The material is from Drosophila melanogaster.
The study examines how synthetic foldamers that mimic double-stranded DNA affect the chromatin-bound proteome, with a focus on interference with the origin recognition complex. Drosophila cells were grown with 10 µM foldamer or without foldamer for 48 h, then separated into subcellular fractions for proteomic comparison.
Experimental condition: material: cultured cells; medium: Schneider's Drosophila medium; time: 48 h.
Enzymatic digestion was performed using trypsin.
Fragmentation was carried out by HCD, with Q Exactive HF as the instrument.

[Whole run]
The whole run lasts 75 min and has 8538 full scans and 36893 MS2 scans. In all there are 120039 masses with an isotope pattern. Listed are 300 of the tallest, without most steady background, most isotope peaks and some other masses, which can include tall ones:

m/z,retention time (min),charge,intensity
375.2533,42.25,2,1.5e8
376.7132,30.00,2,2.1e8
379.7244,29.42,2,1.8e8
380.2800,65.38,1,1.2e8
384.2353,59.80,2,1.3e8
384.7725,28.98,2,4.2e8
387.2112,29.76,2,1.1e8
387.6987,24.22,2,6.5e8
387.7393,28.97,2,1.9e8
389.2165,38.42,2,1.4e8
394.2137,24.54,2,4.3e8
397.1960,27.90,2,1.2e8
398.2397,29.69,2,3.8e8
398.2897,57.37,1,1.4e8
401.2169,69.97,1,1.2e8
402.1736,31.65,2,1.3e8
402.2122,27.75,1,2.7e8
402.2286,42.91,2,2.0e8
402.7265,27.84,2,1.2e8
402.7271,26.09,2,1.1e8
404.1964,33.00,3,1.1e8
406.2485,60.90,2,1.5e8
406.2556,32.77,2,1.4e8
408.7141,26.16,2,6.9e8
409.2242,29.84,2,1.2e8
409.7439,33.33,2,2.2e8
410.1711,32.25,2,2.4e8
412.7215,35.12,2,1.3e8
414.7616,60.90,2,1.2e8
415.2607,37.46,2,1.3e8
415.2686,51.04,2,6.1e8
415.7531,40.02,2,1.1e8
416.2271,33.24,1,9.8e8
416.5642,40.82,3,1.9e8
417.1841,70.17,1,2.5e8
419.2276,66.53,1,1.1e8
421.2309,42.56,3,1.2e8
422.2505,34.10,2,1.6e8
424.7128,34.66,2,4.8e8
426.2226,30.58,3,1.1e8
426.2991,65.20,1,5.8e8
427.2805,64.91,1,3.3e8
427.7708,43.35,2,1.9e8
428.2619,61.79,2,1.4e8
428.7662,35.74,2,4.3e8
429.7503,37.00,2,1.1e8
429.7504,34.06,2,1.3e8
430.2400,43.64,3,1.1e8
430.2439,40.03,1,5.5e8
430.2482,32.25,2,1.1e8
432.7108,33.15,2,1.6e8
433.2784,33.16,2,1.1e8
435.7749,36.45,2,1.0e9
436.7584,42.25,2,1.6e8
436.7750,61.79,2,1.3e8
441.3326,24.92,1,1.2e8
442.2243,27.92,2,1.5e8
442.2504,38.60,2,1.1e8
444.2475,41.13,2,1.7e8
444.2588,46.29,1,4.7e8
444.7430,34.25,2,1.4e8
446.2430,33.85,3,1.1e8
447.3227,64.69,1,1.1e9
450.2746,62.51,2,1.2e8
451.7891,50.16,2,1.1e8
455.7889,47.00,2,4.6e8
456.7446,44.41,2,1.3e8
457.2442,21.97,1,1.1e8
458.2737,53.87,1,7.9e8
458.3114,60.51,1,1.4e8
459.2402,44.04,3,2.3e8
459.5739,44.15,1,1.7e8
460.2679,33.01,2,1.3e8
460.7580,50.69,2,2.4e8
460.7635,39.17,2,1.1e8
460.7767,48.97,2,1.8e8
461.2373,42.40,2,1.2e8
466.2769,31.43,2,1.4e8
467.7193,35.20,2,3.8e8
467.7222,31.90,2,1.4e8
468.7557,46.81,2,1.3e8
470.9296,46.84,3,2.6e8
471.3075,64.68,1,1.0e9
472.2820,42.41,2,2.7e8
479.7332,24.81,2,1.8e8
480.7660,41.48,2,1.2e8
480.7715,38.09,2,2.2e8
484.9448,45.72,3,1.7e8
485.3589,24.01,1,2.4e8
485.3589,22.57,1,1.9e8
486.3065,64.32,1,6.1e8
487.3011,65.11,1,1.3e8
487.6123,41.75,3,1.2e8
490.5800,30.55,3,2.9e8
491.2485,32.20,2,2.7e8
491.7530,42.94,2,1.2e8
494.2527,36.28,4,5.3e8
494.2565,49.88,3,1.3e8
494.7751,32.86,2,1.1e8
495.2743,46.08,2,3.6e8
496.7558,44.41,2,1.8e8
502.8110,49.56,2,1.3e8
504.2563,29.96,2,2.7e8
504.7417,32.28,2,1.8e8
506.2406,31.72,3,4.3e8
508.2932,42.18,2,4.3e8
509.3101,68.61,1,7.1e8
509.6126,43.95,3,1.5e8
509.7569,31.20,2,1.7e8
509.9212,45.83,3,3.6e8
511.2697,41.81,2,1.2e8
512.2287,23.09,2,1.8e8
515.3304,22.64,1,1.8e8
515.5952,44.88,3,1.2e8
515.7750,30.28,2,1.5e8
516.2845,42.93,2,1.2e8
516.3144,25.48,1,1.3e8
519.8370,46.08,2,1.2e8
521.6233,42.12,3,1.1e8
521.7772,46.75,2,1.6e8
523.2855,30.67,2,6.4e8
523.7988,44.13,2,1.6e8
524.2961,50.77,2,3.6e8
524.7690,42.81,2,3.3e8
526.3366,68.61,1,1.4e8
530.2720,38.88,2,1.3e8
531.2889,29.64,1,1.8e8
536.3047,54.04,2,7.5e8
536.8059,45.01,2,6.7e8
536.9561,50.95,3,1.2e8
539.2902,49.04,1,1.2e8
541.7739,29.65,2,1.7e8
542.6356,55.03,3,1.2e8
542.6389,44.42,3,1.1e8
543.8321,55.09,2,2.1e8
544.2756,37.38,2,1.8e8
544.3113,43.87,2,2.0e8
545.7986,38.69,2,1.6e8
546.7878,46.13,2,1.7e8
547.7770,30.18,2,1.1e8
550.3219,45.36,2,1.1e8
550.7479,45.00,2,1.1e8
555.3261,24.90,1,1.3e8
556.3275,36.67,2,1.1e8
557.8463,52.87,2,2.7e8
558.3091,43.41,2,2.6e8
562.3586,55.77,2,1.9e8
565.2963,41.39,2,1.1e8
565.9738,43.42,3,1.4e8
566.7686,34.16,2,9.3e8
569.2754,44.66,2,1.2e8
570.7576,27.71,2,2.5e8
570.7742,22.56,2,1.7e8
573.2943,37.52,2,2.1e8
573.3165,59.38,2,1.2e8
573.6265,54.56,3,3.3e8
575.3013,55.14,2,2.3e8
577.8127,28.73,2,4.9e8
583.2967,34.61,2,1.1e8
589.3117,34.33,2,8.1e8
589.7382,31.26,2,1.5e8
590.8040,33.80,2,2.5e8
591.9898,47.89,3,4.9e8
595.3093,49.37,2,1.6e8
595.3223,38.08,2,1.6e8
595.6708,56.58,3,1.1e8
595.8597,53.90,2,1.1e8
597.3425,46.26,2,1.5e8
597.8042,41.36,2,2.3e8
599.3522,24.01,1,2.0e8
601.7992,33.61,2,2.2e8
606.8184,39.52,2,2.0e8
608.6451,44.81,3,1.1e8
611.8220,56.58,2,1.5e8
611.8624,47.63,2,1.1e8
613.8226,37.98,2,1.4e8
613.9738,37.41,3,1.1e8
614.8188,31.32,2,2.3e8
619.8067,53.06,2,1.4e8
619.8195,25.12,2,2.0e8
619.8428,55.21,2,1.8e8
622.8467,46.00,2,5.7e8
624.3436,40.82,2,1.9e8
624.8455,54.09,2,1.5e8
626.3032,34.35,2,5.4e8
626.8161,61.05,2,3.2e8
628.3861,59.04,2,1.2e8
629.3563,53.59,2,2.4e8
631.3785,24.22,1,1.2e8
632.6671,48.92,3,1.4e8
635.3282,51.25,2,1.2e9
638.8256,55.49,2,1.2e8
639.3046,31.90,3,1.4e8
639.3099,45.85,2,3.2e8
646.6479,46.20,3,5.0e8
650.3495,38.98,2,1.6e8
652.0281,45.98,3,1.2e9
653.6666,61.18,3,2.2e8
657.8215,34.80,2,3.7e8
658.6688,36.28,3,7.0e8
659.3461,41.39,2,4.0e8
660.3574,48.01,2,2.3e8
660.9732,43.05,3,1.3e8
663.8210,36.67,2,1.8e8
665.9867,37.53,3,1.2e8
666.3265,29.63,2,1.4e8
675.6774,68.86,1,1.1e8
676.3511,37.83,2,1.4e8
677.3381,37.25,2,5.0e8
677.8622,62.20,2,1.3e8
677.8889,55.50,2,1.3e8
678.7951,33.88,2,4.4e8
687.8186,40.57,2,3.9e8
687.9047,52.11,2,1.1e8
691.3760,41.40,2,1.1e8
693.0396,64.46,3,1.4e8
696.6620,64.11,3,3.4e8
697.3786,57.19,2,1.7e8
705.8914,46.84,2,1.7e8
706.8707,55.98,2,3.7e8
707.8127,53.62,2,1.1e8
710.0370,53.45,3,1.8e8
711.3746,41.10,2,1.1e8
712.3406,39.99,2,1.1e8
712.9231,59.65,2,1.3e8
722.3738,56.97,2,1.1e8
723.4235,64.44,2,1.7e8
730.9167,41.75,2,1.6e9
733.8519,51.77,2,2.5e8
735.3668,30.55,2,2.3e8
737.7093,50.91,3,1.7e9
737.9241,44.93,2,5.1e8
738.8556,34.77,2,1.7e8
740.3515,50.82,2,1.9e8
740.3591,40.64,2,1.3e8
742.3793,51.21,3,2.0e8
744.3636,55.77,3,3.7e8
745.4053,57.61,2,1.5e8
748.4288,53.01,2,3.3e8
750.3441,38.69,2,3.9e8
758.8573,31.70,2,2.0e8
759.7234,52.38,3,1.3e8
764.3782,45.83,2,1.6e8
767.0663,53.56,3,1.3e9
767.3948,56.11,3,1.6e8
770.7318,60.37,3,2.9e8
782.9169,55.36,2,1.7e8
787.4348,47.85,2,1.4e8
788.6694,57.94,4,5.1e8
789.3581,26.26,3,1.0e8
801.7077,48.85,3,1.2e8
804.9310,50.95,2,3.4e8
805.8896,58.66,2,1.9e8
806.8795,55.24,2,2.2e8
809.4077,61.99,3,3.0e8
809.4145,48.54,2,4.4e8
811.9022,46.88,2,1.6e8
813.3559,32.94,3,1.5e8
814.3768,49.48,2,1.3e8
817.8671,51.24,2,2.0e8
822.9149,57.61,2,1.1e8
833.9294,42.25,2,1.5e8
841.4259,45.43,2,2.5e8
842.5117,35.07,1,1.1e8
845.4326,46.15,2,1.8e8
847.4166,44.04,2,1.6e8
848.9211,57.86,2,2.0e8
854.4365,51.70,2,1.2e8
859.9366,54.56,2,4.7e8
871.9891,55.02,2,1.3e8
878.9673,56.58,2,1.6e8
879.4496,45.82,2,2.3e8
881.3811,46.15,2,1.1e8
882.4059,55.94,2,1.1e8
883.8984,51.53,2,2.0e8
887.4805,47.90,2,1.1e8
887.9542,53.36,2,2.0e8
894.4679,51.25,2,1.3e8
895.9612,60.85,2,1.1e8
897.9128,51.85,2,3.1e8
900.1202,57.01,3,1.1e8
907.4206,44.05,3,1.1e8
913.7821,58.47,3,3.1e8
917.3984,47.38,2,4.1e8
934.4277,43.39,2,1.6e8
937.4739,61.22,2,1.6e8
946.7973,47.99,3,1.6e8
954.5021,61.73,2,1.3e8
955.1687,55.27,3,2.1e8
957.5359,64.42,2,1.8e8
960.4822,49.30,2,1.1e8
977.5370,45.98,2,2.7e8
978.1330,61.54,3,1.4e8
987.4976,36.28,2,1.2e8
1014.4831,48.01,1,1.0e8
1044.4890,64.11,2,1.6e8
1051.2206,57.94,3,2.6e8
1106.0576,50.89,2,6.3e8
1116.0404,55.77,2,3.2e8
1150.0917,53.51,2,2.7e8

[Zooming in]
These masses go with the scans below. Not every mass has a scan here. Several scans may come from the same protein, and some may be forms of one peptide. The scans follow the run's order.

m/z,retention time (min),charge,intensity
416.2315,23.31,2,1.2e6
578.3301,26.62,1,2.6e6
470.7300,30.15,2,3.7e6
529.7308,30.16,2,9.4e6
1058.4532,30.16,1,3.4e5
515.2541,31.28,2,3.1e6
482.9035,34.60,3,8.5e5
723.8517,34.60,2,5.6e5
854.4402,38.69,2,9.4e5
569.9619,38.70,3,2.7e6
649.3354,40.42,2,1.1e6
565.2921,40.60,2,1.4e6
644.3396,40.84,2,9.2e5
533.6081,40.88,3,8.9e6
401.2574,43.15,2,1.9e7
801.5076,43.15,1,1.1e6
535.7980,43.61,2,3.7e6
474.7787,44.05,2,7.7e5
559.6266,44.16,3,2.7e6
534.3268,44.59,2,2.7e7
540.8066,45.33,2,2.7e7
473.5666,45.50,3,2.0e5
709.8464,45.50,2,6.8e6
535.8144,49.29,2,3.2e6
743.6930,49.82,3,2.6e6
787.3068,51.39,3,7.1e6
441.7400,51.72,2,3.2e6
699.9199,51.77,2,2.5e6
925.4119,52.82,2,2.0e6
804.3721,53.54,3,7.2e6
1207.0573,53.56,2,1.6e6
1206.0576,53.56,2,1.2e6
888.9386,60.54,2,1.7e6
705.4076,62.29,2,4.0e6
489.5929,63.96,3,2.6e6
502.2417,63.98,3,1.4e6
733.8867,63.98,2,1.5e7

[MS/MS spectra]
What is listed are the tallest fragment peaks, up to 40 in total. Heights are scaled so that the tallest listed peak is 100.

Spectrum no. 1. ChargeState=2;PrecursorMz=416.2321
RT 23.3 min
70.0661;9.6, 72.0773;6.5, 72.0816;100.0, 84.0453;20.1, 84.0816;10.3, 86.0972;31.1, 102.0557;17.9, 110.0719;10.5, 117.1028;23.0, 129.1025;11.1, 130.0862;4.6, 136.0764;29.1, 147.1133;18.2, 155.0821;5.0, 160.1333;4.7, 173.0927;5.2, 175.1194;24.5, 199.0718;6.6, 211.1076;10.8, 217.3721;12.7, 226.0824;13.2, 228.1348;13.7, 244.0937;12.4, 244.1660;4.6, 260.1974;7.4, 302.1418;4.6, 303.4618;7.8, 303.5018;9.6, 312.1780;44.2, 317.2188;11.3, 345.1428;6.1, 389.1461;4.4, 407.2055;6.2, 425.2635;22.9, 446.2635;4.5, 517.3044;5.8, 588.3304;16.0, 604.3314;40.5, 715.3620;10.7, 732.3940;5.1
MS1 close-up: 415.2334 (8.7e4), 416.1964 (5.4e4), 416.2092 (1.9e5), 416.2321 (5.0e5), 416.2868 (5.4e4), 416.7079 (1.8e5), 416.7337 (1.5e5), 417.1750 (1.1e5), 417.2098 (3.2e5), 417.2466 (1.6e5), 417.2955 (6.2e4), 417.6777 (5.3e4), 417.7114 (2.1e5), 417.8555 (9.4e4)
Labelled peaks:
72.0816	imm(V)
84.0453	imm(E-H2O)
84.0816	imm(K-NH3)
86.0972	imm(L/I)
102.0557	imm(E)
129.1025	y1-H2O+
130.0862	y1-NH3+
147.1133	y1+
211.1076	b2-NH3+
228.1348	b2+
260.1974	y2+
317.2188	y3+
345.1428	int(SAEG)
446.2635	y4+
517.3044	y5+
604.3314	y6+
715.3620	y7-NH3+
732.3940	y7+
Best hit: VQSAEGIK (0.99)

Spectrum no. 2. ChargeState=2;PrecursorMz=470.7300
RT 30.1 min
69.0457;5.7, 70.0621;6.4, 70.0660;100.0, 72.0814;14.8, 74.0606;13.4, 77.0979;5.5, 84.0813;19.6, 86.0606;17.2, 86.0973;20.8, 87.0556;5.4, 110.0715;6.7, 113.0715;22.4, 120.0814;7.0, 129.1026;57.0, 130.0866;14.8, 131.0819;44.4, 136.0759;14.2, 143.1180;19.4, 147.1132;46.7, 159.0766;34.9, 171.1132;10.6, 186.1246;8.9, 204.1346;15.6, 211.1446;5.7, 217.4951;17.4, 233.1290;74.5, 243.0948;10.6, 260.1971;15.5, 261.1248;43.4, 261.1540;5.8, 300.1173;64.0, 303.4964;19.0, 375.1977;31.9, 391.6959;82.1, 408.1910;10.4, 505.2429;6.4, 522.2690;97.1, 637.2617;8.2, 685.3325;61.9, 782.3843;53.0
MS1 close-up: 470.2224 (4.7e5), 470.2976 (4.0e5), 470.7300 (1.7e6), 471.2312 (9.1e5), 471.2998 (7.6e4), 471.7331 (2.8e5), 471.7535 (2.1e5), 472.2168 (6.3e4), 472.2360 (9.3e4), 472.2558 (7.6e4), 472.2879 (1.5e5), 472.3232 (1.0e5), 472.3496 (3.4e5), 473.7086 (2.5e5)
Labelled peaks:
70.0660	imm(P)
74.0606	imm(T)
84.0813	imm(K-NH3)
87.0556	imm(N)
120.0814	imm(F)
129.1026	y1-H2O+
130.0866	y1-NH3+
131.0819	a2+
136.0759	imm(Y)
147.1132	y1+
159.0766	b2+
233.1290	int(PY-CO)
261.1248	int(PY)
261.1540	y2+
375.1977	y4+
391.6959	y7++
408.1910	int(PYF)
505.2429	y5-NH3+
522.2690	y5+
685.3325	y6+
782.3843	y7+
Best hit: GTPYFGGNK (0.99)

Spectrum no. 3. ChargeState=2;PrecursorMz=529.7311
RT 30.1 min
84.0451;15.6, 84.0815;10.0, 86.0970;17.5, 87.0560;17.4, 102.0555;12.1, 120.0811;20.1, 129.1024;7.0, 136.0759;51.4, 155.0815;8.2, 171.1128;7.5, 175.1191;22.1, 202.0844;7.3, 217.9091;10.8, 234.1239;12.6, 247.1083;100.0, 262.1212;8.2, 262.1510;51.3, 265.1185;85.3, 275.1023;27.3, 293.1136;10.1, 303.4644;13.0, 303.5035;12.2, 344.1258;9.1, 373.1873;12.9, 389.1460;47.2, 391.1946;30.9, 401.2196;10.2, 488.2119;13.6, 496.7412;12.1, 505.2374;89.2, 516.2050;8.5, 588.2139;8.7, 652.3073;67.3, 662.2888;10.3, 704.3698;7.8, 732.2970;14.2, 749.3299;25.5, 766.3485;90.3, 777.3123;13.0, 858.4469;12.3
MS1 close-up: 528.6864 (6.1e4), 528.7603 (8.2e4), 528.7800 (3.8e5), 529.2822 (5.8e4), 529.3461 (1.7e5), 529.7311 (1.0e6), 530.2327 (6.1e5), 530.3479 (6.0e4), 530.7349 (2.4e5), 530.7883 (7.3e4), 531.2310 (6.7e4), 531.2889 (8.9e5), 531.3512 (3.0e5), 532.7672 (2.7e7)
Labelled peaks:
84.0451	imm(E-H2O)
87.0560	imm(N)
102.0555	a1+
120.0811	imm(F)
136.0759	imm(Y)
175.1191	y1+
234.1239	int(NF-CO)
262.1212	int(NF)
262.1510	y2+
265.1185	a2+
275.1023	b2-H2O+
293.1136	b2+
373.1873	y3-H2O+
389.1460	b3-H2O+
391.1946	y3+
488.2119	y4-NH3+
505.2374	y4+
652.3073	y5+
766.3485	y6+
Best hit: EYNFNESR (0.99)

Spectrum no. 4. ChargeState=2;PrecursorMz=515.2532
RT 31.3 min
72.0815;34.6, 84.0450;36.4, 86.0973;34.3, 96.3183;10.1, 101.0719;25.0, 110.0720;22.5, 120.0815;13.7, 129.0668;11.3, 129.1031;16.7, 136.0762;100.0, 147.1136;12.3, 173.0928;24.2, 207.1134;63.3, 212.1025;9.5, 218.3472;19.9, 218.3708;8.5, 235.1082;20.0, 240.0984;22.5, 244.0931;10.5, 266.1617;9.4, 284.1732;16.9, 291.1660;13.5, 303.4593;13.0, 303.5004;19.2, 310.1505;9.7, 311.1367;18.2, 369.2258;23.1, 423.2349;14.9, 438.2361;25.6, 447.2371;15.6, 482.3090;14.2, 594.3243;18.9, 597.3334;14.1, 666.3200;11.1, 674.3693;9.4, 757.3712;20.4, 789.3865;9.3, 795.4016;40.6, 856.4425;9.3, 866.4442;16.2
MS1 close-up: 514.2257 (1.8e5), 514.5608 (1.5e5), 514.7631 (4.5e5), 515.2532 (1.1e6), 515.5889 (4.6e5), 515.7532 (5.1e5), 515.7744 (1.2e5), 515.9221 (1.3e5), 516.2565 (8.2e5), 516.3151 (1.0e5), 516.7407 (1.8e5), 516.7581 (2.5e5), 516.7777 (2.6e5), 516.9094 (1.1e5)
Labelled peaks:
72.0815	imm(V)
120.0815	imm(F)
129.1031	y1-H2O+
136.0762	imm(Y)
147.1136	y1+
207.1134	a2+
235.1082	b2+
291.1660	y3+
438.2361	y4+
594.3243	y6+
795.4016	y8+
866.4442	y9+
Best hit: YASNGVFGSK (0.99)

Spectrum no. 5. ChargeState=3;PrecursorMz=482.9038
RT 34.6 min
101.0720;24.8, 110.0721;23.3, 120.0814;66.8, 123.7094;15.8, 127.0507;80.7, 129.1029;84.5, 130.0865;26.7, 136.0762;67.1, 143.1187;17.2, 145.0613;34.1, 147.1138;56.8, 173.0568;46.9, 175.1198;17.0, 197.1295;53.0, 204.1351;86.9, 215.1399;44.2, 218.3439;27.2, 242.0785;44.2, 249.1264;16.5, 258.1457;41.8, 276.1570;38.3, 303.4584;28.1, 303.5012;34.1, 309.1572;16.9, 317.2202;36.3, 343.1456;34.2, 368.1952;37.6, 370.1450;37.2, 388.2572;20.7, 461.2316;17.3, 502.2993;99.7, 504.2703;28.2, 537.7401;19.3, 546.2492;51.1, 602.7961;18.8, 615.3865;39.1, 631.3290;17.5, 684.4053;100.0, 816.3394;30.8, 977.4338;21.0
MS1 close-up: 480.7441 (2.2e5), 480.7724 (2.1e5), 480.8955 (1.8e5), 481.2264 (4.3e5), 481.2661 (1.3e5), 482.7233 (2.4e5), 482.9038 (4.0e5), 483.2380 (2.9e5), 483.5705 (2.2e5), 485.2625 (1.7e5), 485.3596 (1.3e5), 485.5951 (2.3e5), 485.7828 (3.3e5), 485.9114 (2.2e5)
Labelled peaks:
129.1029	y1-H2O+
130.0865	y1-NH3+
147.1138	y1+
215.1399	a2+
258.1457	y2-H2O+
276.1570	y2+
504.2703	y4+
537.7401	y9-NH3++
546.2492	y9++
602.7961	y10++
Best hit: ELLNDDDKLDEK (0.99)

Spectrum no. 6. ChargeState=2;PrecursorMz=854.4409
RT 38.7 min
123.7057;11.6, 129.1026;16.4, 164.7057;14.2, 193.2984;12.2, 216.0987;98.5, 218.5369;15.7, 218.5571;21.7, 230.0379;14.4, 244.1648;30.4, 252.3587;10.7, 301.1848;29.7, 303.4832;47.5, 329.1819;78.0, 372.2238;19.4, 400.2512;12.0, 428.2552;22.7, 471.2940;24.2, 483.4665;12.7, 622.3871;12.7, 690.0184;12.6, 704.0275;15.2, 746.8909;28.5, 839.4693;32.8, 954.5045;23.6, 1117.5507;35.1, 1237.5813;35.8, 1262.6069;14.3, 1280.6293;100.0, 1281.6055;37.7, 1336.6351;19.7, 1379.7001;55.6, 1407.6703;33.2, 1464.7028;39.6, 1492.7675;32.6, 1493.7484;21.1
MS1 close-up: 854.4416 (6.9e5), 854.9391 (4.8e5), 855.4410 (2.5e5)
Labelled peaks:
129.1026	y1-H2O+
216.0987	b2+
244.1648	y2+
301.1848	y3+
329.1819	b3+
372.2238	y4+
400.2512	a4+
428.2552	b4+
471.2940	y5+
746.8909	y13++
839.4693	y8+
954.5045	y9+
1117.5507	y10+
1237.5813	b10+
1262.6069	y11-H2O+
1280.6293	y11+
1336.6351	b11+
1379.7001	y12+
1407.6703	b12+
1464.7028	b13+
1492.7675	y13+
Best hit: SQLVYYDRPDVAGPK (0.99)

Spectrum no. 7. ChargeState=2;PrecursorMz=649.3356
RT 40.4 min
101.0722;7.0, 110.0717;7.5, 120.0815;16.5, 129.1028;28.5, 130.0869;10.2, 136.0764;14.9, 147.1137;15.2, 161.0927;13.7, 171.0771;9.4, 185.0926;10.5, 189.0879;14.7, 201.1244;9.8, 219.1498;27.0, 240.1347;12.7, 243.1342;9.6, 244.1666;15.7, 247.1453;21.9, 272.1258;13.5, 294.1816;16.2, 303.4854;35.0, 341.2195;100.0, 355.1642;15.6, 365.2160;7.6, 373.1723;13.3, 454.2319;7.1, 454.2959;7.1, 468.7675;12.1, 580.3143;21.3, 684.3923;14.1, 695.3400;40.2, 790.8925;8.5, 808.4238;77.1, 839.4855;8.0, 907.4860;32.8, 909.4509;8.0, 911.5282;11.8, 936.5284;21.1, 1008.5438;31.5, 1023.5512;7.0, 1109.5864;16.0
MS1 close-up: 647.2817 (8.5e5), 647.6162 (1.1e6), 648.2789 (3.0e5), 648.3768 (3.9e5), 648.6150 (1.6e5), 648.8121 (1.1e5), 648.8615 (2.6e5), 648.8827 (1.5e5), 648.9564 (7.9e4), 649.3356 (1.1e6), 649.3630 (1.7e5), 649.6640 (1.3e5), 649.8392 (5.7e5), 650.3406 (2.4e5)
Labelled peaks:
101.0722	imm(Q)
120.0815	imm(F)
129.1028	y1-H2O+
130.0869	y1-NH3+
147.1137	y1+
161.0927	a2+
171.0771	b2-H2O+
189.0879	b2+
201.1244	int(TV)
272.1258	b3-H2O+
294.1816	y2+
365.2160	y3+
373.1723	b4-H2O+
580.3143	y5+
695.3400	y6+
808.4238	y7+
907.4860	y8+
1008.5438	y9+
1109.5864	y10+
Best hit: TSTTVLDSQAFK (0.99)

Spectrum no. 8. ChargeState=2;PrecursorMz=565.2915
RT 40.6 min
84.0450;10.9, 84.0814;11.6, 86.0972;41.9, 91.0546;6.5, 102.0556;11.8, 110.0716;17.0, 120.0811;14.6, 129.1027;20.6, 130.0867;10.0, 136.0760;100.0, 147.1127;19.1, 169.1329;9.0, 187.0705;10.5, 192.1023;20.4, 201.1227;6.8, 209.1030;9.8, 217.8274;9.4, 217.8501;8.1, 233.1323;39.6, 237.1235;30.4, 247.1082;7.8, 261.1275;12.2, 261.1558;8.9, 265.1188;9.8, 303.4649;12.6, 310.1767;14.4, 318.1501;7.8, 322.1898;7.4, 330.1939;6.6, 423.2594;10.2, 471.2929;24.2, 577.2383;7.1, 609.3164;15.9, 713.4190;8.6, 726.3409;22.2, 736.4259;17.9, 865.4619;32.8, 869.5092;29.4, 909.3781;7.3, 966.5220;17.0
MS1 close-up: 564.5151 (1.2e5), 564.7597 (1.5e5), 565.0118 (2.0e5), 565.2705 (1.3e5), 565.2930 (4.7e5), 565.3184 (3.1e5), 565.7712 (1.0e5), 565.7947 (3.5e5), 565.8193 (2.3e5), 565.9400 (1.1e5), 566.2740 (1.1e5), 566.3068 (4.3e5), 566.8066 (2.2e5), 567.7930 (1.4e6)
Labelled peaks:
84.0450	imm(E-H2O)
84.0814	imm(K-NH3)
86.0972	imm(L/I)
102.0556	imm(E)
129.1027	y1-H2O+
130.0867	y1-NH3+
136.0760	imm(Y)
147.1127	y1+
237.1235	a2+
247.1082	b2-H2O+
265.1188	b2+
310.1767	y2+
423.2594	y3+
736.4259	y6+
865.4619	y7+
966.5220	y8+
Best hit: YTEAEILYK (0.99)
Looks chimeric with: M(ox)IGVIEPINK (2+, m/z 565.32): b2+ 261.1275, y2+ 261.1558, b3+ 318.1501, y4+ 471.2929, y6+ 713.4190, y8+ 869.5092

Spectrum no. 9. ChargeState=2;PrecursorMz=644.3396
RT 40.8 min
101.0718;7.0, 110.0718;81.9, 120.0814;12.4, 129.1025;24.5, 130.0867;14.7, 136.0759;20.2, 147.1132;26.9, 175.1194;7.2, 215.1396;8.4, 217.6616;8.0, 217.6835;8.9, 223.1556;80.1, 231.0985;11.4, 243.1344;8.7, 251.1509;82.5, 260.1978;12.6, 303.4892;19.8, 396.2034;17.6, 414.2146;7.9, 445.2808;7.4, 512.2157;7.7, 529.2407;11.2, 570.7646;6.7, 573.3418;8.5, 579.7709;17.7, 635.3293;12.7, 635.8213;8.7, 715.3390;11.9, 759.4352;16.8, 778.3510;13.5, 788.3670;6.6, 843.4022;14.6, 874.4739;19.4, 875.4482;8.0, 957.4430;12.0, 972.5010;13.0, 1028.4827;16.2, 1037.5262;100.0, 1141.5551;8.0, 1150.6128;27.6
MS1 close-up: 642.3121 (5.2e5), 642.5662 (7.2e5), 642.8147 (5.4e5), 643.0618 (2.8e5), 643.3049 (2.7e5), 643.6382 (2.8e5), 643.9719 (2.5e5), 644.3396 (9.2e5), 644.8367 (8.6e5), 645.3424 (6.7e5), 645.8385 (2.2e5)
Labelled peaks:
101.0718	imm(Q)
110.0718	imm(H)
129.1025	y1-H2O+
130.0867	y1-NH3+
136.0759	imm(Y)
147.1132	y1+
223.1556	a2+
251.1509	b2+
260.1978	y2+
396.2034	b3-H2O+
414.2146	b3+
445.2808	y4+
529.2407	b4+
573.3418	y5+
635.3293	precursor-H2O++
635.8213	precursor-NH3++
715.3390	b6+
759.4352	y7+
843.4022	b7+
874.4739	y8+
957.4430	b8+
1028.4827	b9+
1037.5262	y9+
1141.5551	b10+
1150.6128	y10+
Best hit: HLYDSVQNALK (0.99)

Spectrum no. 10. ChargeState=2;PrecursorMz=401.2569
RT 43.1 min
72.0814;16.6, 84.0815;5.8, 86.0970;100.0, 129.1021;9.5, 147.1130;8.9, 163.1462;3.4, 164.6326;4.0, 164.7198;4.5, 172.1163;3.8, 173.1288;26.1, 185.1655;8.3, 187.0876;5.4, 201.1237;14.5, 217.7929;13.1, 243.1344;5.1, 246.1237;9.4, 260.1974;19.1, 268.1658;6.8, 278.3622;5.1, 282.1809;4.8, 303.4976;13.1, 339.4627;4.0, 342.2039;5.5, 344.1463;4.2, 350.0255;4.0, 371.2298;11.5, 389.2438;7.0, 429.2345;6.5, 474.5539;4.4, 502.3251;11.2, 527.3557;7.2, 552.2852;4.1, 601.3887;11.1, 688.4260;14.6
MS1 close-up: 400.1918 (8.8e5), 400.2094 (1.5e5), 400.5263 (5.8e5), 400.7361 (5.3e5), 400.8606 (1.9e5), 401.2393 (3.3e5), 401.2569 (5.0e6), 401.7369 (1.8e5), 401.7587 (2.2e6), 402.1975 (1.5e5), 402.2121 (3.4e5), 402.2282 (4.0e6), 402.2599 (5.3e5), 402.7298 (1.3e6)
Labelled peaks:
72.0814	imm(V)
84.0815	imm(K-NH3)
86.0970	imm(L/I)
129.1021	y1-H2O+
147.1130	y1+
173.1288	a2+
201.1237	b2+
243.1344	int(IE)
260.1974	y2+
282.1809	b3-H2O+
342.2039	int(VIE)
371.2298	y3-H2O+
389.2438	y3+
429.2345	int(SVIE)
502.3251	y4+
601.3887	y5+
688.4260	y6+
Best hit: LSVIELK (0.99)

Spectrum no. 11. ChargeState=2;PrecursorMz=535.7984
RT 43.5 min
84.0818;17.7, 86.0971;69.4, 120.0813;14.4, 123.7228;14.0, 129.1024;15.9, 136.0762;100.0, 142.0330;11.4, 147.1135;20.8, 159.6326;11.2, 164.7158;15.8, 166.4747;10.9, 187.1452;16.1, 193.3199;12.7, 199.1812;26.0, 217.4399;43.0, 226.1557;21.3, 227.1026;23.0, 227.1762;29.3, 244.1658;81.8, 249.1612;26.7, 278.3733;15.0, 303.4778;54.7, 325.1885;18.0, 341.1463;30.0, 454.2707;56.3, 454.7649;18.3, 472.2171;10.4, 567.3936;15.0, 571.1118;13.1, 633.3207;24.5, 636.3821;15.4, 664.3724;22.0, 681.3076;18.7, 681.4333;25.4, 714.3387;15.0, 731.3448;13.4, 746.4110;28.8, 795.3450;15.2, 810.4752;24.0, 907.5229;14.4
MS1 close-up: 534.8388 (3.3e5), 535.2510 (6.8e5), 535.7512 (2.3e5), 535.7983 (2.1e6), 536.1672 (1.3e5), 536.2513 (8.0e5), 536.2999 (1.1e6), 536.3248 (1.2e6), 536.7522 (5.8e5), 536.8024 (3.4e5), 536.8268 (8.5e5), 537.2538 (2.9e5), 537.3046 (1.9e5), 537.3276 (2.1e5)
Labelled peaks:
84.0818	imm(K-NH3)
86.0971	imm(L/I)
129.1024	y1-H2O+
136.0762	imm(Y)
147.1135	y1+
199.1812	int(LL-CO)
226.1557	y2-H2O+
227.1026	int(PE)
227.1762	int(LL)
244.1658	y2+
325.1885	int(NPL)
341.1463	int(PEN)
454.2707	y8++
567.3936	y5+
664.3724	int(PENPLL)
681.4333	y6+
714.3387	b6+
810.4752	y7+
907.5229	y8+
Best hit: YPENPLLPK (0.99)

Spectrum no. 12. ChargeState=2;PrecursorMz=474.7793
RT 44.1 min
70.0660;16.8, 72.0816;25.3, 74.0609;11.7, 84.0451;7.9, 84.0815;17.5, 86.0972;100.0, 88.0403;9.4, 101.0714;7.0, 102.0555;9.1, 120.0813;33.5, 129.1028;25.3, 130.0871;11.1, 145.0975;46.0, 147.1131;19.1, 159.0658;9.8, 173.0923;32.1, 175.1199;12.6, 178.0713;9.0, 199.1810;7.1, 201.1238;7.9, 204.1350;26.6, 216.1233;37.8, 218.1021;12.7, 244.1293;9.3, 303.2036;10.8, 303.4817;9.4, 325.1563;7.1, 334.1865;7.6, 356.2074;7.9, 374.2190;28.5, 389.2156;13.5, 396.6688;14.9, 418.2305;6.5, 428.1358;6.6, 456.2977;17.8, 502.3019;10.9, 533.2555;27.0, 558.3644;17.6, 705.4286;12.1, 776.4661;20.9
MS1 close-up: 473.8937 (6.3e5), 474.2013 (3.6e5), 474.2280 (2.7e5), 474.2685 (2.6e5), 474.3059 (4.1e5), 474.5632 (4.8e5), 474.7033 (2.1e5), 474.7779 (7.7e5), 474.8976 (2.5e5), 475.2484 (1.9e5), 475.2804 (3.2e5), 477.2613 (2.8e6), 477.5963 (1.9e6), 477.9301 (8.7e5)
Labelled peaks:
74.0609	a1+
84.0451	imm(Q-NH3)
84.0815	imm(K-NH3)
86.0972	imm(L/I)
101.0714	imm(Q)
120.0813	imm(F)
129.1028	y1-H2O+
130.0871	y1-NH3+
145.0975	a2+
147.1131	y1+
173.0923	b2+
244.1293	b3+
389.2156	int(AFGL)
558.3644	y5+
705.4286	y6+
776.4661	y7+
Best hit: TAAFGLLQK (0.99)

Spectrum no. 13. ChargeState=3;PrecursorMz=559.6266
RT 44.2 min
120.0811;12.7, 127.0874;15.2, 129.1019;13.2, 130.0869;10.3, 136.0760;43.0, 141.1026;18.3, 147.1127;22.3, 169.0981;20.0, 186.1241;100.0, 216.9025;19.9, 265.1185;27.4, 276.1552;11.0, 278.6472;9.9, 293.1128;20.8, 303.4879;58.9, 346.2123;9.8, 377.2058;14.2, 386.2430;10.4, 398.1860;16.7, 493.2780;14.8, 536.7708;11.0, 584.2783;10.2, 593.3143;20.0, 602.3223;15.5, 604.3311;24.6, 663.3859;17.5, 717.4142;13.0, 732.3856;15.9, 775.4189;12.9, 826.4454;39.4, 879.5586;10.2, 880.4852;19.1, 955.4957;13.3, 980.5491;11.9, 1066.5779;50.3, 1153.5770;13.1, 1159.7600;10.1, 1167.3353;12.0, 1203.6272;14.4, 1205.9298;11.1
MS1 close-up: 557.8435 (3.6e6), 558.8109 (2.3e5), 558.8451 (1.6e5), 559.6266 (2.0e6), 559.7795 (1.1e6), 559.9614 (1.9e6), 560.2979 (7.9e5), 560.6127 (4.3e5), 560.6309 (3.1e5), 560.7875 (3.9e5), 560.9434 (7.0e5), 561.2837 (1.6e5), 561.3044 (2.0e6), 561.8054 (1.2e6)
Labelled peaks:
129.1019	y1-H2O+
130.0869	y1-NH3+
136.0760	imm(Y)
147.1127	y1+
186.1241	a2+
276.1552	y2+
377.2058	y3+
593.3143	y10-H2O++
602.3223	y10++
604.3311	y5+
717.4142	y6+
732.3856	y12++
880.4852	y7+
1066.5779	y9+
1203.6272	y10+
Best hit: NVPYHSVYINLTEK (0.99)

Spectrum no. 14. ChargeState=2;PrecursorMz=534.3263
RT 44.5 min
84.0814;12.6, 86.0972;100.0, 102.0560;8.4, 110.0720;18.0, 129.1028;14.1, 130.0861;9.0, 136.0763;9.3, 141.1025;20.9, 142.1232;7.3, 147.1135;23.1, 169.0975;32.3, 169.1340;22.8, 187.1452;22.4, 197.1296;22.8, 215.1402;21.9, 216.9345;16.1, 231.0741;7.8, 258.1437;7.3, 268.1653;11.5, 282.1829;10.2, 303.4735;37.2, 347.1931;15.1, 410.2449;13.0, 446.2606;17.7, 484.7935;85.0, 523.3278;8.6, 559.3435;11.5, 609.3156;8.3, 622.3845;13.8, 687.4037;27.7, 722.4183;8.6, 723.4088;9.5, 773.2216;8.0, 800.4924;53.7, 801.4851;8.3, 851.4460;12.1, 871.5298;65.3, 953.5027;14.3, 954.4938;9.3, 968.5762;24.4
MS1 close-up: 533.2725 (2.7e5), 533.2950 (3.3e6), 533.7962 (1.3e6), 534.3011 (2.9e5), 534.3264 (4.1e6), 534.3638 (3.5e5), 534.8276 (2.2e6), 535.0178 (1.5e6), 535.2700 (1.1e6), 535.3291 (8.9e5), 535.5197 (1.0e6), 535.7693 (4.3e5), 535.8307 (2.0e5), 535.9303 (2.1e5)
Labelled peaks:
84.0814	imm(K-NH3)
86.0972	imm(L/I)
102.0560	imm(E)
129.1028	y1-H2O+
130.0861	y1-NH3+
141.1025	int(PA-CO)
147.1135	y1+
169.0975	int(PA)
169.1340	a2+
197.1296	b2+
258.1437	y2-H2O+
268.1653	b3+
282.1829	int(PAL)
347.1931	y3+
446.2606	y4+
484.7935	y9++
523.3278	int(PALQL)
559.3435	y5+
622.3845	b6+
687.4037	y6+
800.4924	y7+
871.5298	y8+
968.5762	y9+
Best hit: VPALQLVAEK (0.99)

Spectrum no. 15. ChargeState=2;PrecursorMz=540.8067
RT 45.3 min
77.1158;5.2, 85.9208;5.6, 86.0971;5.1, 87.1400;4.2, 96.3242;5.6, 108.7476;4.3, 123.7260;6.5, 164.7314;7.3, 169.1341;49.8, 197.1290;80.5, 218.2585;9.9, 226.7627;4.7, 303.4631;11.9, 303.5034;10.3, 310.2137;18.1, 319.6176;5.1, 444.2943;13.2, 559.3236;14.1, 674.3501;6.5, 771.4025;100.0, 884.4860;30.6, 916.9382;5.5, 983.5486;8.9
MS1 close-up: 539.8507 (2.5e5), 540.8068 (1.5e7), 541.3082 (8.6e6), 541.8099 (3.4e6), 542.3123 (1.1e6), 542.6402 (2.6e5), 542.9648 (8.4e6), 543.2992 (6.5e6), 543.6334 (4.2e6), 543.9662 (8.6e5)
Labelled peaks:
86.0971	imm(L/I)
169.1341	a2+
197.1290	b2+
310.2137	b3+
444.2943	y4+
559.3236	y5+
674.3501	y6+
771.4025	y7+
884.4860	y8+
983.5486	y9+
Best hit: PVLPDDGVLR (0.99)

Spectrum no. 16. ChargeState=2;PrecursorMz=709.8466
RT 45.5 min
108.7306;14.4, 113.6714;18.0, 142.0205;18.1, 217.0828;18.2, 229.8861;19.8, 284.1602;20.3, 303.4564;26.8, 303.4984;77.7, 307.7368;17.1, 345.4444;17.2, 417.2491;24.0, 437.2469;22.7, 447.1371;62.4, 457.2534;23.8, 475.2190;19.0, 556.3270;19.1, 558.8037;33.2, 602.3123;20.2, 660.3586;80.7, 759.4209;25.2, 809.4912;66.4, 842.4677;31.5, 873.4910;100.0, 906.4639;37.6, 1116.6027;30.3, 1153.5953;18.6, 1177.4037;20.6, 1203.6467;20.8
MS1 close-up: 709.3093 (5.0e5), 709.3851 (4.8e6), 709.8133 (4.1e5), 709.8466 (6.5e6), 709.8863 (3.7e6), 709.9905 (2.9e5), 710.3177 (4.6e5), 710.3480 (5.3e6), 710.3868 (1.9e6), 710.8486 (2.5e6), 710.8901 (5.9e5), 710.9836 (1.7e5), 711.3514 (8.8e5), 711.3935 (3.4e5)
Labelled peaks:
217.0828	b2+
417.2491	y4+
437.2469	y8++
447.1371	b4+
457.2534	int(PM(ox)VL)
809.4912	y8-CH4SO+
873.4910	y8+
Best hit: DTDDVPM(ox)VLVGNK (0.90)

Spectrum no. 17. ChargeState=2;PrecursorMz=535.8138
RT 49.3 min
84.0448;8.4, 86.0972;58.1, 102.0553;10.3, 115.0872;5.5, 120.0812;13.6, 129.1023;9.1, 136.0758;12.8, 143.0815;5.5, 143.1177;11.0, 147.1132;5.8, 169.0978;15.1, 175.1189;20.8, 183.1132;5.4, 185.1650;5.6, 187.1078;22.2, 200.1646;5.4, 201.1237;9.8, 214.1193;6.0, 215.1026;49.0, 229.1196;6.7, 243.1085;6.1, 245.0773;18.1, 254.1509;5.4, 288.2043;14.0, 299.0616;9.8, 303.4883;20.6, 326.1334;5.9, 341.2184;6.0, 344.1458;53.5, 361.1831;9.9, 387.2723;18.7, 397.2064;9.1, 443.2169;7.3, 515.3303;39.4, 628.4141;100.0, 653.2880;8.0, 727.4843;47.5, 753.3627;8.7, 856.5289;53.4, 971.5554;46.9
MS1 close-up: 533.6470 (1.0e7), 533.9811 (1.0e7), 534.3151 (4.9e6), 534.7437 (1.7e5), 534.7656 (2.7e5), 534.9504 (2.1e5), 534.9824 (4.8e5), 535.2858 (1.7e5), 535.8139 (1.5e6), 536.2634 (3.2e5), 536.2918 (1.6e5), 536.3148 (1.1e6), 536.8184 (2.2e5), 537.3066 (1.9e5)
Labelled peaks:
84.0448	imm(E-H2O)
86.0972	imm(L/I)
102.0553	imm(E)
175.1189	y1+
187.1078	a2+
201.1237	int(EV-CO)
215.1026	b2+
229.1196	int(EV)
245.0773	int(DE)
288.2043	y2+
326.1334	b3-H2O+
341.2184	int(VLQ)
344.1458	b3+
387.2723	y3+
443.2169	b4+
515.3303	y4+
628.4141	y5+
727.4843	y6+
856.5289	y7+
971.5554	y8+
Best hit: VDEVLQVLR (0.99)

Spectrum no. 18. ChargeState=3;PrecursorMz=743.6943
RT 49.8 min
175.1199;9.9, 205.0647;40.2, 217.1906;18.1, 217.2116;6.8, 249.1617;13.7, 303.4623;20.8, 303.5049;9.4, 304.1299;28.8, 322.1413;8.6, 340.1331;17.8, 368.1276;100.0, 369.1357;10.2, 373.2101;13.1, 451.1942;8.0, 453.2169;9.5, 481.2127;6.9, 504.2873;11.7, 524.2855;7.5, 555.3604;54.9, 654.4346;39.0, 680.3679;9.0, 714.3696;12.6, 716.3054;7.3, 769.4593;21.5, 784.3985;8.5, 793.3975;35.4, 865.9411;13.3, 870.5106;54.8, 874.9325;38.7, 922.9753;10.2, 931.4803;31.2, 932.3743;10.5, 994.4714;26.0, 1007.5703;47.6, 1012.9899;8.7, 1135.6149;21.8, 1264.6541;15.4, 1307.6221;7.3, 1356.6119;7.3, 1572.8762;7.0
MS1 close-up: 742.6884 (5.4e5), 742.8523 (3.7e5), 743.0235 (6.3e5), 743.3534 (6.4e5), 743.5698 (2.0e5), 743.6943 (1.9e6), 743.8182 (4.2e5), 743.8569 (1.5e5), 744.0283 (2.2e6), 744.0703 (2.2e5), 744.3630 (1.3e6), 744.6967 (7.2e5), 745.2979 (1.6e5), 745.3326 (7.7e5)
Labelled peaks:
175.1199	y1+
205.0647	b2+
304.1299	b3-CH4SO+
322.1413	int(YGT)
340.1331	a3+
368.1276	b3+
453.2169	a4+
481.2127	b4+
504.2873	y9++
555.3604	y5+
654.4346	y6+
714.3696	y12++
769.4593	y7+
784.3985	y14-H2O++
793.3975	y14++
865.9411	y15-H2O++
870.5106	y8+
874.9325	y15++
922.9753	y16-NH3++
931.4803	y16++
1007.5703	y9+
1012.9899	y17++
1135.6149	y10+
1264.6541	y11+
Best hit: M(ox)GYLYGTYEQHTDVPLGIR (0.99)

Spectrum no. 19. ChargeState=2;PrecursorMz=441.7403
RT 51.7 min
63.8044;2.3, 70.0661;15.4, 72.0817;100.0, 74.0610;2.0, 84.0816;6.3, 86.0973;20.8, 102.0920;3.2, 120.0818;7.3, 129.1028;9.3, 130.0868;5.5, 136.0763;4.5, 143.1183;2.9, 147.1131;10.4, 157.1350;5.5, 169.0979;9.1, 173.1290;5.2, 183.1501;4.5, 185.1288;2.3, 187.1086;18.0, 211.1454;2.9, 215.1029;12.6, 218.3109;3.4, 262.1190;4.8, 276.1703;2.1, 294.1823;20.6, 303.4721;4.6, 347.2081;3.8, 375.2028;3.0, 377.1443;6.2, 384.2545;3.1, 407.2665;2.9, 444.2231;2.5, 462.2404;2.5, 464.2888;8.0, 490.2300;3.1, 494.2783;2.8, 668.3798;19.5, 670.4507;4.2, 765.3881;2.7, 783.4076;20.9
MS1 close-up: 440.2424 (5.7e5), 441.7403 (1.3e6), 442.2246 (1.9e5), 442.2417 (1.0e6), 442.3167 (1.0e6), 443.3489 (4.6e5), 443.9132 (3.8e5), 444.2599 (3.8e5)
Labelled peaks:
72.0817	imm(V)
84.0816	imm(K-NH3)
86.0973	imm(L/I)
120.0818	imm(F)
129.1028	y1-H2O+
130.0868	y1-NH3+
147.1131	y1+
187.1086	a2+
215.1029	b2+
262.1190	int(GFG)
276.1703	y2-H2O+
294.1823	y2+
375.2028	int(GFGL)
377.1443	int(DGFG)
407.2665	y3+
464.2888	y4+
668.3798	y6+
783.4076	y7+
Best hit: VDGFGLFK (0.99)

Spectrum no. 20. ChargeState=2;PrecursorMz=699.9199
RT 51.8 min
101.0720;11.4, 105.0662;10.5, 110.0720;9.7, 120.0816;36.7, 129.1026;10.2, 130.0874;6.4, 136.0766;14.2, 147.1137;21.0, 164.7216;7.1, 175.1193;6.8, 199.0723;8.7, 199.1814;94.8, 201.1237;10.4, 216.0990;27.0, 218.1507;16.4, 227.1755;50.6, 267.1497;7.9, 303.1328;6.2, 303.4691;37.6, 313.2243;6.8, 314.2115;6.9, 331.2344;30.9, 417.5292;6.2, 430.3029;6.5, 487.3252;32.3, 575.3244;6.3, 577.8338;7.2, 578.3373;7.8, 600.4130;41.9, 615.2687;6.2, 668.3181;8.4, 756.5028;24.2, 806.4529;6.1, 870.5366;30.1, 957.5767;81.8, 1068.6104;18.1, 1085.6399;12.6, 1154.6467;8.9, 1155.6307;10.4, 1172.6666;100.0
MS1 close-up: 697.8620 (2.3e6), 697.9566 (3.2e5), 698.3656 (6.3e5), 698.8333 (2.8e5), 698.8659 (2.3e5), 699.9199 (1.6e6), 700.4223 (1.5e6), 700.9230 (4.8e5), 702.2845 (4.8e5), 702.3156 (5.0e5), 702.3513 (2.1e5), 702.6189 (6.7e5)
Labelled peaks:
101.0720	imm(Q)
129.1026	y1-H2O+
130.0874	y1-NH3+
147.1137	y1+
199.1814	a2+
201.1237	y2-NH3+
216.0990	int(SQ)
218.1507	y2+
227.1755	b2+
303.1328	int(SQS)
313.2243	y3-H2O+
314.2115	b3+
331.2344	y3+
430.3029	y4+
487.3252	y5+
577.8338	y12-H2O++
578.3373	y12-H2O++ 13C
600.4130	y6+
756.5028	y8+
870.5366	y9+
957.5767	y10+
1068.6104	b11+
1085.6399	y11+
1154.6467	y12-H2O+
1155.6307	y12-NH3+
1172.6666	y12+
Best hit: ILSQSNGVLGVLAK (0.99)

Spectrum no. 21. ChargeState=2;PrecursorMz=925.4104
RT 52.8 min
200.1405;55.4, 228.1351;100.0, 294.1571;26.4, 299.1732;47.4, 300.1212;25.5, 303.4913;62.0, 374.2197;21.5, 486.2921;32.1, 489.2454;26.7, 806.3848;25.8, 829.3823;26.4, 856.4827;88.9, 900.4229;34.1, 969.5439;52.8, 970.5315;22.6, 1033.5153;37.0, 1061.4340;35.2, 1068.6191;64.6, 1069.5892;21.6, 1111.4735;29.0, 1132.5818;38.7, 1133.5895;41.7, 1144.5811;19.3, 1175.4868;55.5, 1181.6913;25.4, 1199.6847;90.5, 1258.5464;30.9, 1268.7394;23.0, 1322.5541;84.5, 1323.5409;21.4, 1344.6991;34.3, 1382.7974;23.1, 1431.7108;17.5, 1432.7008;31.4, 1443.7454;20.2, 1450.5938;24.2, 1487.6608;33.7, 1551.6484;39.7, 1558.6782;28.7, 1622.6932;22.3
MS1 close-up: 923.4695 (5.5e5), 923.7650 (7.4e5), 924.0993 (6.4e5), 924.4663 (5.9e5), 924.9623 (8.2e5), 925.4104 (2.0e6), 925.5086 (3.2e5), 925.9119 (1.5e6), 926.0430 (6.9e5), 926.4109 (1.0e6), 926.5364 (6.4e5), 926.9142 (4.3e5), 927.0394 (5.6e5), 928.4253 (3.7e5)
Labelled peaks:
200.1405	a2+
228.1351	b2+
299.1732	b3+
829.3823	y7+
900.4229	y8+
1061.4340	y9+
1111.4735	y10-CH4SO+
1175.4868	y10+
1258.5464	y11-CH4SO+
1322.5541	y11+
1450.5938	y12+
1487.6608	y13-CH4SO+
1551.6484	y13+
1622.6932	y14+
Best hit: NLATQFNC[+58.0055]AFM[+15.9949]ETSAK (0.90)

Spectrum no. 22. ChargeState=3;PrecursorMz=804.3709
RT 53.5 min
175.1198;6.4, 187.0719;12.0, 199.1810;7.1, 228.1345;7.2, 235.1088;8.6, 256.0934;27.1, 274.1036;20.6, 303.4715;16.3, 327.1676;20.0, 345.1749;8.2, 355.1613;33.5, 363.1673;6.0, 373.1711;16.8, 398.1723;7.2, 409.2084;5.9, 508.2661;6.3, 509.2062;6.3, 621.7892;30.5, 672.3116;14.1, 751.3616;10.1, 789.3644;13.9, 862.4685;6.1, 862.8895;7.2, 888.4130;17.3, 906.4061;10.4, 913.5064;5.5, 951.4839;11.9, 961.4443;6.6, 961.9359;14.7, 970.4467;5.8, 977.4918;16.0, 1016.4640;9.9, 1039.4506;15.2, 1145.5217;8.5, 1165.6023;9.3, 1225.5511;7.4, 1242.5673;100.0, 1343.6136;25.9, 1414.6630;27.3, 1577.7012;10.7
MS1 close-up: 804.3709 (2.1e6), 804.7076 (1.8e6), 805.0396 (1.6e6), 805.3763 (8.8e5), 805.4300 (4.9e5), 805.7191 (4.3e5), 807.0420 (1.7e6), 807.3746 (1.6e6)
Labelled peaks:
175.1198	y1+
187.0719	b2+
228.1345	int(VQ)
235.1088	int(SF)
256.0934	b3-H2O+
274.1036	b3+
345.1749	a4+
355.1613	b4-H2O+
363.1673	int(QSF)
373.1711	b4+
398.1723	int(SFY)
508.2661	y3+
621.7892	y9++
672.3116	y10++
751.3616	y5+
789.3644	y12++
862.8895	y13++
888.4130	y6+
906.4061	y14++
961.4443	y15-H2O++
961.9359	y15-NH3++
970.4467	y15++
1016.4640	y7+
1145.5217	y8+
1225.5511	y9-NH3+
1242.5673	y9+
1343.6136	y10+
1414.6630	y11+
1577.7012	y12+
Best hit: ADSVVQSFYATPEQHNEFWR (0.99)

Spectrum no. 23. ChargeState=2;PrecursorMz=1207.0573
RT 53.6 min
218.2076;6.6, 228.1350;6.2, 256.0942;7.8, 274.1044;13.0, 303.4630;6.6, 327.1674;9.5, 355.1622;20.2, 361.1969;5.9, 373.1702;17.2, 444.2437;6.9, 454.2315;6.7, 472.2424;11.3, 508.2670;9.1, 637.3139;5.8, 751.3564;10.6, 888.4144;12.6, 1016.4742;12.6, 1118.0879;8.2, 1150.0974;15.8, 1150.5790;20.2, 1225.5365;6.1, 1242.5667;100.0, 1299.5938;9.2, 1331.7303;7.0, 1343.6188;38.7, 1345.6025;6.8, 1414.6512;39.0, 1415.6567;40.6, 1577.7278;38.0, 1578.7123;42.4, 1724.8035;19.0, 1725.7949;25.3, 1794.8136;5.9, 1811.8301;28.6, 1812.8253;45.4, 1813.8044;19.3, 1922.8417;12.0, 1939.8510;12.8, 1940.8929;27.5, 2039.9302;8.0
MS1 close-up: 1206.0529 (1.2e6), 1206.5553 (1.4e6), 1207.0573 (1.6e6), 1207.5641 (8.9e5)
Labelled peaks:
228.1350	int(VQ)
256.0942	b3-H2O+
274.1044	b3+
355.1622	b4-H2O+
361.1969	y2+
373.1702	b4+
444.2437	a5+
454.2315	b5-H2O+
472.2424	b5+
508.2670	y3+
637.3139	y4+
751.3564	y5+
888.4144	y6+
1016.4742	y7+
1225.5365	y9-NH3+
1242.5667	y9+
1343.6188	y10+
1414.6512	y11+
1415.6567	y11+ 13C
1577.7278	y12+
1724.8035	y13+
1725.7949	y13+ 13C
1794.8136	y14-NH3+
1811.8301	y14+
1812.8253	y14+ 13C
1922.8417	y15-NH3+
1939.8510	y15+
Best hit: ADSVVQSFYATPEQHNEFWR at M+2 (0.90) or ADSVVQ(deam)SFYATPEQHNEFWR at M+1 (0.10)

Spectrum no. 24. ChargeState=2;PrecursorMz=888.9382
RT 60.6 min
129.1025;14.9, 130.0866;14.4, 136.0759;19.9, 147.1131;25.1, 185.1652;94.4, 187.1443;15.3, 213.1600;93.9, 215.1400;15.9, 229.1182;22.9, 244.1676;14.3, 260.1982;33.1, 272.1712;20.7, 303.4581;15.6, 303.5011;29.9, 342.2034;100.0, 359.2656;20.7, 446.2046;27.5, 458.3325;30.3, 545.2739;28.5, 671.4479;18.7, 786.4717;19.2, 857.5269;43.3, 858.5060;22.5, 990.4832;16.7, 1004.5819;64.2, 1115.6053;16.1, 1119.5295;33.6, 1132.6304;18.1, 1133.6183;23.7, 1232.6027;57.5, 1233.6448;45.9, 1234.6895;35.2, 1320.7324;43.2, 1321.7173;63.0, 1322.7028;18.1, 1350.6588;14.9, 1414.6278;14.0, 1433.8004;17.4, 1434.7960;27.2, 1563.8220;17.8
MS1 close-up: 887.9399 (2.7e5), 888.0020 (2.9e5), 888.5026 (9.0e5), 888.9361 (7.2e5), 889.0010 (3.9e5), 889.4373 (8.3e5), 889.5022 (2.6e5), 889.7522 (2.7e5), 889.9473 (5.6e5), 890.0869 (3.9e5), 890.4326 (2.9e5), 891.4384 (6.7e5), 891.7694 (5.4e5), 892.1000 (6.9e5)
Labelled peaks:
129.1025	y1-H2O+
130.0866	y1-NH3+
147.1131	y1+
446.2046	b4+
545.2739	b5+
990.4832	y9+
1119.5295	y10+
1232.6027	y11+
Best hit: PSFNVIEDDVDQALSK (0.90)

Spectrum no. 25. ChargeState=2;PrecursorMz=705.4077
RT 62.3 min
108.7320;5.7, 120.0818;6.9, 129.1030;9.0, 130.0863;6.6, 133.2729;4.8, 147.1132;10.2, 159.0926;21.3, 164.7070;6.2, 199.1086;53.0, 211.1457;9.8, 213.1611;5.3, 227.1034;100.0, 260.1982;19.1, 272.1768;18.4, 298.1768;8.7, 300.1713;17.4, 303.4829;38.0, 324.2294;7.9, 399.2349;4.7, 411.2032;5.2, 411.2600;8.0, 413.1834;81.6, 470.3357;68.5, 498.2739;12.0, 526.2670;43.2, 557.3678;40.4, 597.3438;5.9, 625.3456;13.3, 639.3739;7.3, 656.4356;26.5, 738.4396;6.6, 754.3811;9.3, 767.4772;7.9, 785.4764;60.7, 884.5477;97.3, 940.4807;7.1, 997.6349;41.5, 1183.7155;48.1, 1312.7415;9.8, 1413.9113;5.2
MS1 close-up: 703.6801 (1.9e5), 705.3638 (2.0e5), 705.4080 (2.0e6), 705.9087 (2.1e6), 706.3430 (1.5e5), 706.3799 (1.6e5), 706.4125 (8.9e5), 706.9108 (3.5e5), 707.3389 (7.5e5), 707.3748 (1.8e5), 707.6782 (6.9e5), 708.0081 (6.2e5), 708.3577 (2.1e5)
Labelled peaks:
129.1030	y1-H2O+
130.0863	y1-NH3+
147.1132	y1+
159.0926	imm(W)
199.1086	a2+
211.1457	int(PL)
213.1611	int(LV)
227.1034	b2+
260.1982	y2+
272.1768	int(WL-CO)
298.1768	int(SPL)
300.1713	int(WL)
324.2294	int(PLL)
411.2600	int(SPLL)
413.1834	b3+
470.3357	y4+
498.2739	a4+
526.2670	b4+
557.3678	y5+
656.4356	y6+
754.3811	b6+
785.4764	y7+
884.5477	y8+
940.4807	b8+
997.6349	y9+
1183.7155	y10+
Best hit: PEWLVEVSPLLK (0.99)

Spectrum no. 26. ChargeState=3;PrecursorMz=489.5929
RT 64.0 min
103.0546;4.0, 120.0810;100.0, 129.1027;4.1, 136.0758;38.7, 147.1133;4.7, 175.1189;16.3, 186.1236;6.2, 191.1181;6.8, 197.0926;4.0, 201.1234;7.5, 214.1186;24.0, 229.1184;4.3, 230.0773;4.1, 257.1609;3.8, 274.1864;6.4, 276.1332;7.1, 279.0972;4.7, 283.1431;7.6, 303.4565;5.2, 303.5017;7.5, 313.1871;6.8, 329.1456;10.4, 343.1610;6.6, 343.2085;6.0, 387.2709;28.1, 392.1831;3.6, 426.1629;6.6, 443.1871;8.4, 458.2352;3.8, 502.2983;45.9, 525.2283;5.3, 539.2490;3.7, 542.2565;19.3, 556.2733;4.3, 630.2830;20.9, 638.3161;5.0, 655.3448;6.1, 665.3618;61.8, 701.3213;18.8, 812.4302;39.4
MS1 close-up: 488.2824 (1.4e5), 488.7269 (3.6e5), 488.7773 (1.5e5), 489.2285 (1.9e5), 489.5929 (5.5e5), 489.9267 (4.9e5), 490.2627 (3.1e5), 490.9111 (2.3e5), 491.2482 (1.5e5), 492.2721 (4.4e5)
Labelled peaks:
120.0810	imm(F)
136.0758	imm(Y)
175.1189	y1+
186.1236	a2+
197.0926	b2-NH3+
201.1234	int(DI-CO)
214.1186	b2+
229.1184	int(DI)
230.0773	int(ND)
257.1609	y2-NH3+
274.1864	y2+
279.0972	int(YD)
313.1871	b3+
329.1456	int(VND)
343.1610	int(NDI)
387.2709	y3+
392.1831	int(YDL)
426.1629	int(FYD)
443.1871	int(NVND)
502.2983	y4+
525.2283	b5-NH3+
539.2490	int(DIFY)
542.2565	b5+
638.3161	b6-NH3+
655.3448	b6+
665.3618	y5+
812.4302	y6+
Best hit: VNVNDIFYDLVR (0.99)

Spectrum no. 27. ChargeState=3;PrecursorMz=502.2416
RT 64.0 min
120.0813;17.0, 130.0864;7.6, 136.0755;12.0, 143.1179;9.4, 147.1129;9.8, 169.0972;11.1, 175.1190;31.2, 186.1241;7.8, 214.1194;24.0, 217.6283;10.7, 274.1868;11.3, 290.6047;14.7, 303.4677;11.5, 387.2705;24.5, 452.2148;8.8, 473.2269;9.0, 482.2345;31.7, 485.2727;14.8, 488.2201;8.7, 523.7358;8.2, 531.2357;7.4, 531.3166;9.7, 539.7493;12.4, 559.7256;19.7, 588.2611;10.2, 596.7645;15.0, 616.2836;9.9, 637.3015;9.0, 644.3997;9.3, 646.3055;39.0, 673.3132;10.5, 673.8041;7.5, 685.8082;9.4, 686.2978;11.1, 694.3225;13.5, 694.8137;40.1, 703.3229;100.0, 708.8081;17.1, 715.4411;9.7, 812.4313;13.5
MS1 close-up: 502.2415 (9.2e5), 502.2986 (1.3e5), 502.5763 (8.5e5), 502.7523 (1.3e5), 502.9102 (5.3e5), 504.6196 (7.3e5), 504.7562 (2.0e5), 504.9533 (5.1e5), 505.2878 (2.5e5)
Against scan 26, the neutral mass is about 37.95 Da heavier. Recurring here: that scan's b2+, y1+, y2+, y3+ and y6+.
Labelled peaks:
120.0813	imm(F)
136.0755	imm(Y)
175.1190	y1+
186.1241	a2+
214.1194	b2+
274.1868	y2+
387.2705	y3+
485.2727	y4-NH3+
531.2357	y8-NH3++
539.7493	y8++
588.2611	y9-NH3++
596.7645	y9++
637.3015	y10-H2O++
646.3055	y10++
694.3225	y11-H2O++
694.8137	y11-NH3++
703.3229	y11++
812.4313	y6+
Best hit: VNVNDIFYDLVR with a calcium ion in place of two protons (+37.947 Da); the site is not settled (0.90)

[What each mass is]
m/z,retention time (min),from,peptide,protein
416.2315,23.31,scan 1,VQSAEGIK,Npl4
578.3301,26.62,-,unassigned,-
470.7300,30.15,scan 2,GTPYFGGNK,GstO3
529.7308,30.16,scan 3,EYNFNESR,GstO3
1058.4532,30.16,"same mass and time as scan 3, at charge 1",EYNFNESR,GstO3
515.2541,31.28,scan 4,YASNGVFGSK,Npl4
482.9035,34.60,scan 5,ELLNDDDKLDEK,Vps37B
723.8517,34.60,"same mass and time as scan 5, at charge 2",ELLNDDDKLDEK,Vps37B
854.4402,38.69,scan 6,SQLVYYDRPDVAGPK,"Uncharacterized protein, isoform C (X2JAQ5)"
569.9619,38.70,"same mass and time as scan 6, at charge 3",SQLVYYDRPDVAGPK,"Uncharacterized protein, isoform C (X2JAQ5)"
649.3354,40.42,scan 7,TSTTVLDSQAFK,Npl4
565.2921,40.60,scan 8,YTEAEILYK,Klc
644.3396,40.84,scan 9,HLYDSVQNALK,Npl4
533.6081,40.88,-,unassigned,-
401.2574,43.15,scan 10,LSVIELK,GstO3
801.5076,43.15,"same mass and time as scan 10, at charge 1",LSVIELK,GstO3
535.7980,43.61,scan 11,YPENPLLPK,GstO3
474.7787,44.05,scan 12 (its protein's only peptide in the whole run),TAAFGLLQK,Cog3 (rests on one peptide)
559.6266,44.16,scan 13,NVPYHSVYINLTEK,GstO3
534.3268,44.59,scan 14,VPALQLVAEK,GstO3
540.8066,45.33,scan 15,PVLPDDGVLR,GstO3
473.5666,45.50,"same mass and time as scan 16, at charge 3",DTDDVPM(ox)VLVGNK,Rap1
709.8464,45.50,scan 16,DTDDVPM(ox)VLVGNK,Rap1
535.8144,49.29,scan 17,VDEVLQVLR,Vps37B
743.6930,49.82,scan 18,M(ox)GYLYGTYEQHTDVPLGIR,Npl4
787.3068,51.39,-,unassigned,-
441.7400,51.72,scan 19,VDGFGLFK,Npl4
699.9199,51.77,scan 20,ILSQSNGVLGVLAK,"Uncharacterized protein, isoform C (X2JAQ5)"
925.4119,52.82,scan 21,NLATQFNC[+58.0055]AFM[+15.9949]ETSAK,Rap1
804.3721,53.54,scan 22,ADSVVQSFYATPEQHNEFWR,GstO3
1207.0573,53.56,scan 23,ADSVVQSFYATPEQHNEFWR at M+2,GstO3
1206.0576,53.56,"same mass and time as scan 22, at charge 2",ADSVVQSFYATPEQHNEFWR,GstO3
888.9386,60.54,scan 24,PSFNVIEDDVDQALSK,Npl4
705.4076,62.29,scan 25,PEWLVEVSPLLK,GstO3
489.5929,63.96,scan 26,VNVNDIFYDLVR,Rap1
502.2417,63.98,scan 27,"VNVNDIFYDLVR plus a calcium ion in place of two protons (+37.947 Da), site not determined",Rap1
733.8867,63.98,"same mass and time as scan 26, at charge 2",VNVNDIFYDLVR,Rap1

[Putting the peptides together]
- Scans 1, 4, 7, 9, 18, 19 and 24: 7 peptides of Nuclear protein localization protein 4 homolog (Npl4, Q9VBP9). These scans cover residues 38-45, 57-75, 114-125, 137-152, 283-301 and 391-400 of its 652 residues.
- Scans 2, 3, 10, 11, 13, 14, 15, 22, 23 and 25: 9 peptides of Glutathione S transferase O3 (GstO3, Q9VSL2). These scans cover residues 14-23, 44-79, 98-106, 156-164, 179-185, 189-196 and 209-228 of its 241 residues.
- Scans 5 and 17: 2 peptides of LD45836p (Vps37B, Q9VN88). These scans cover residues 23-43 of its 214 residues.
- Scans 6 and 20: 2 peptides of Uncharacterized protein, isoform C (Dmel\CG14434, X2JAQ5). These scans cover residues 98-112 and 130-143 of its 214 residues.
- Scans 16, 21, 26 and 27: 3 peptides of Ras-related protein Rap1 (Rap1, P08645). These scans cover residues 105-117, 133-148 and 151-162 of its 184 residues.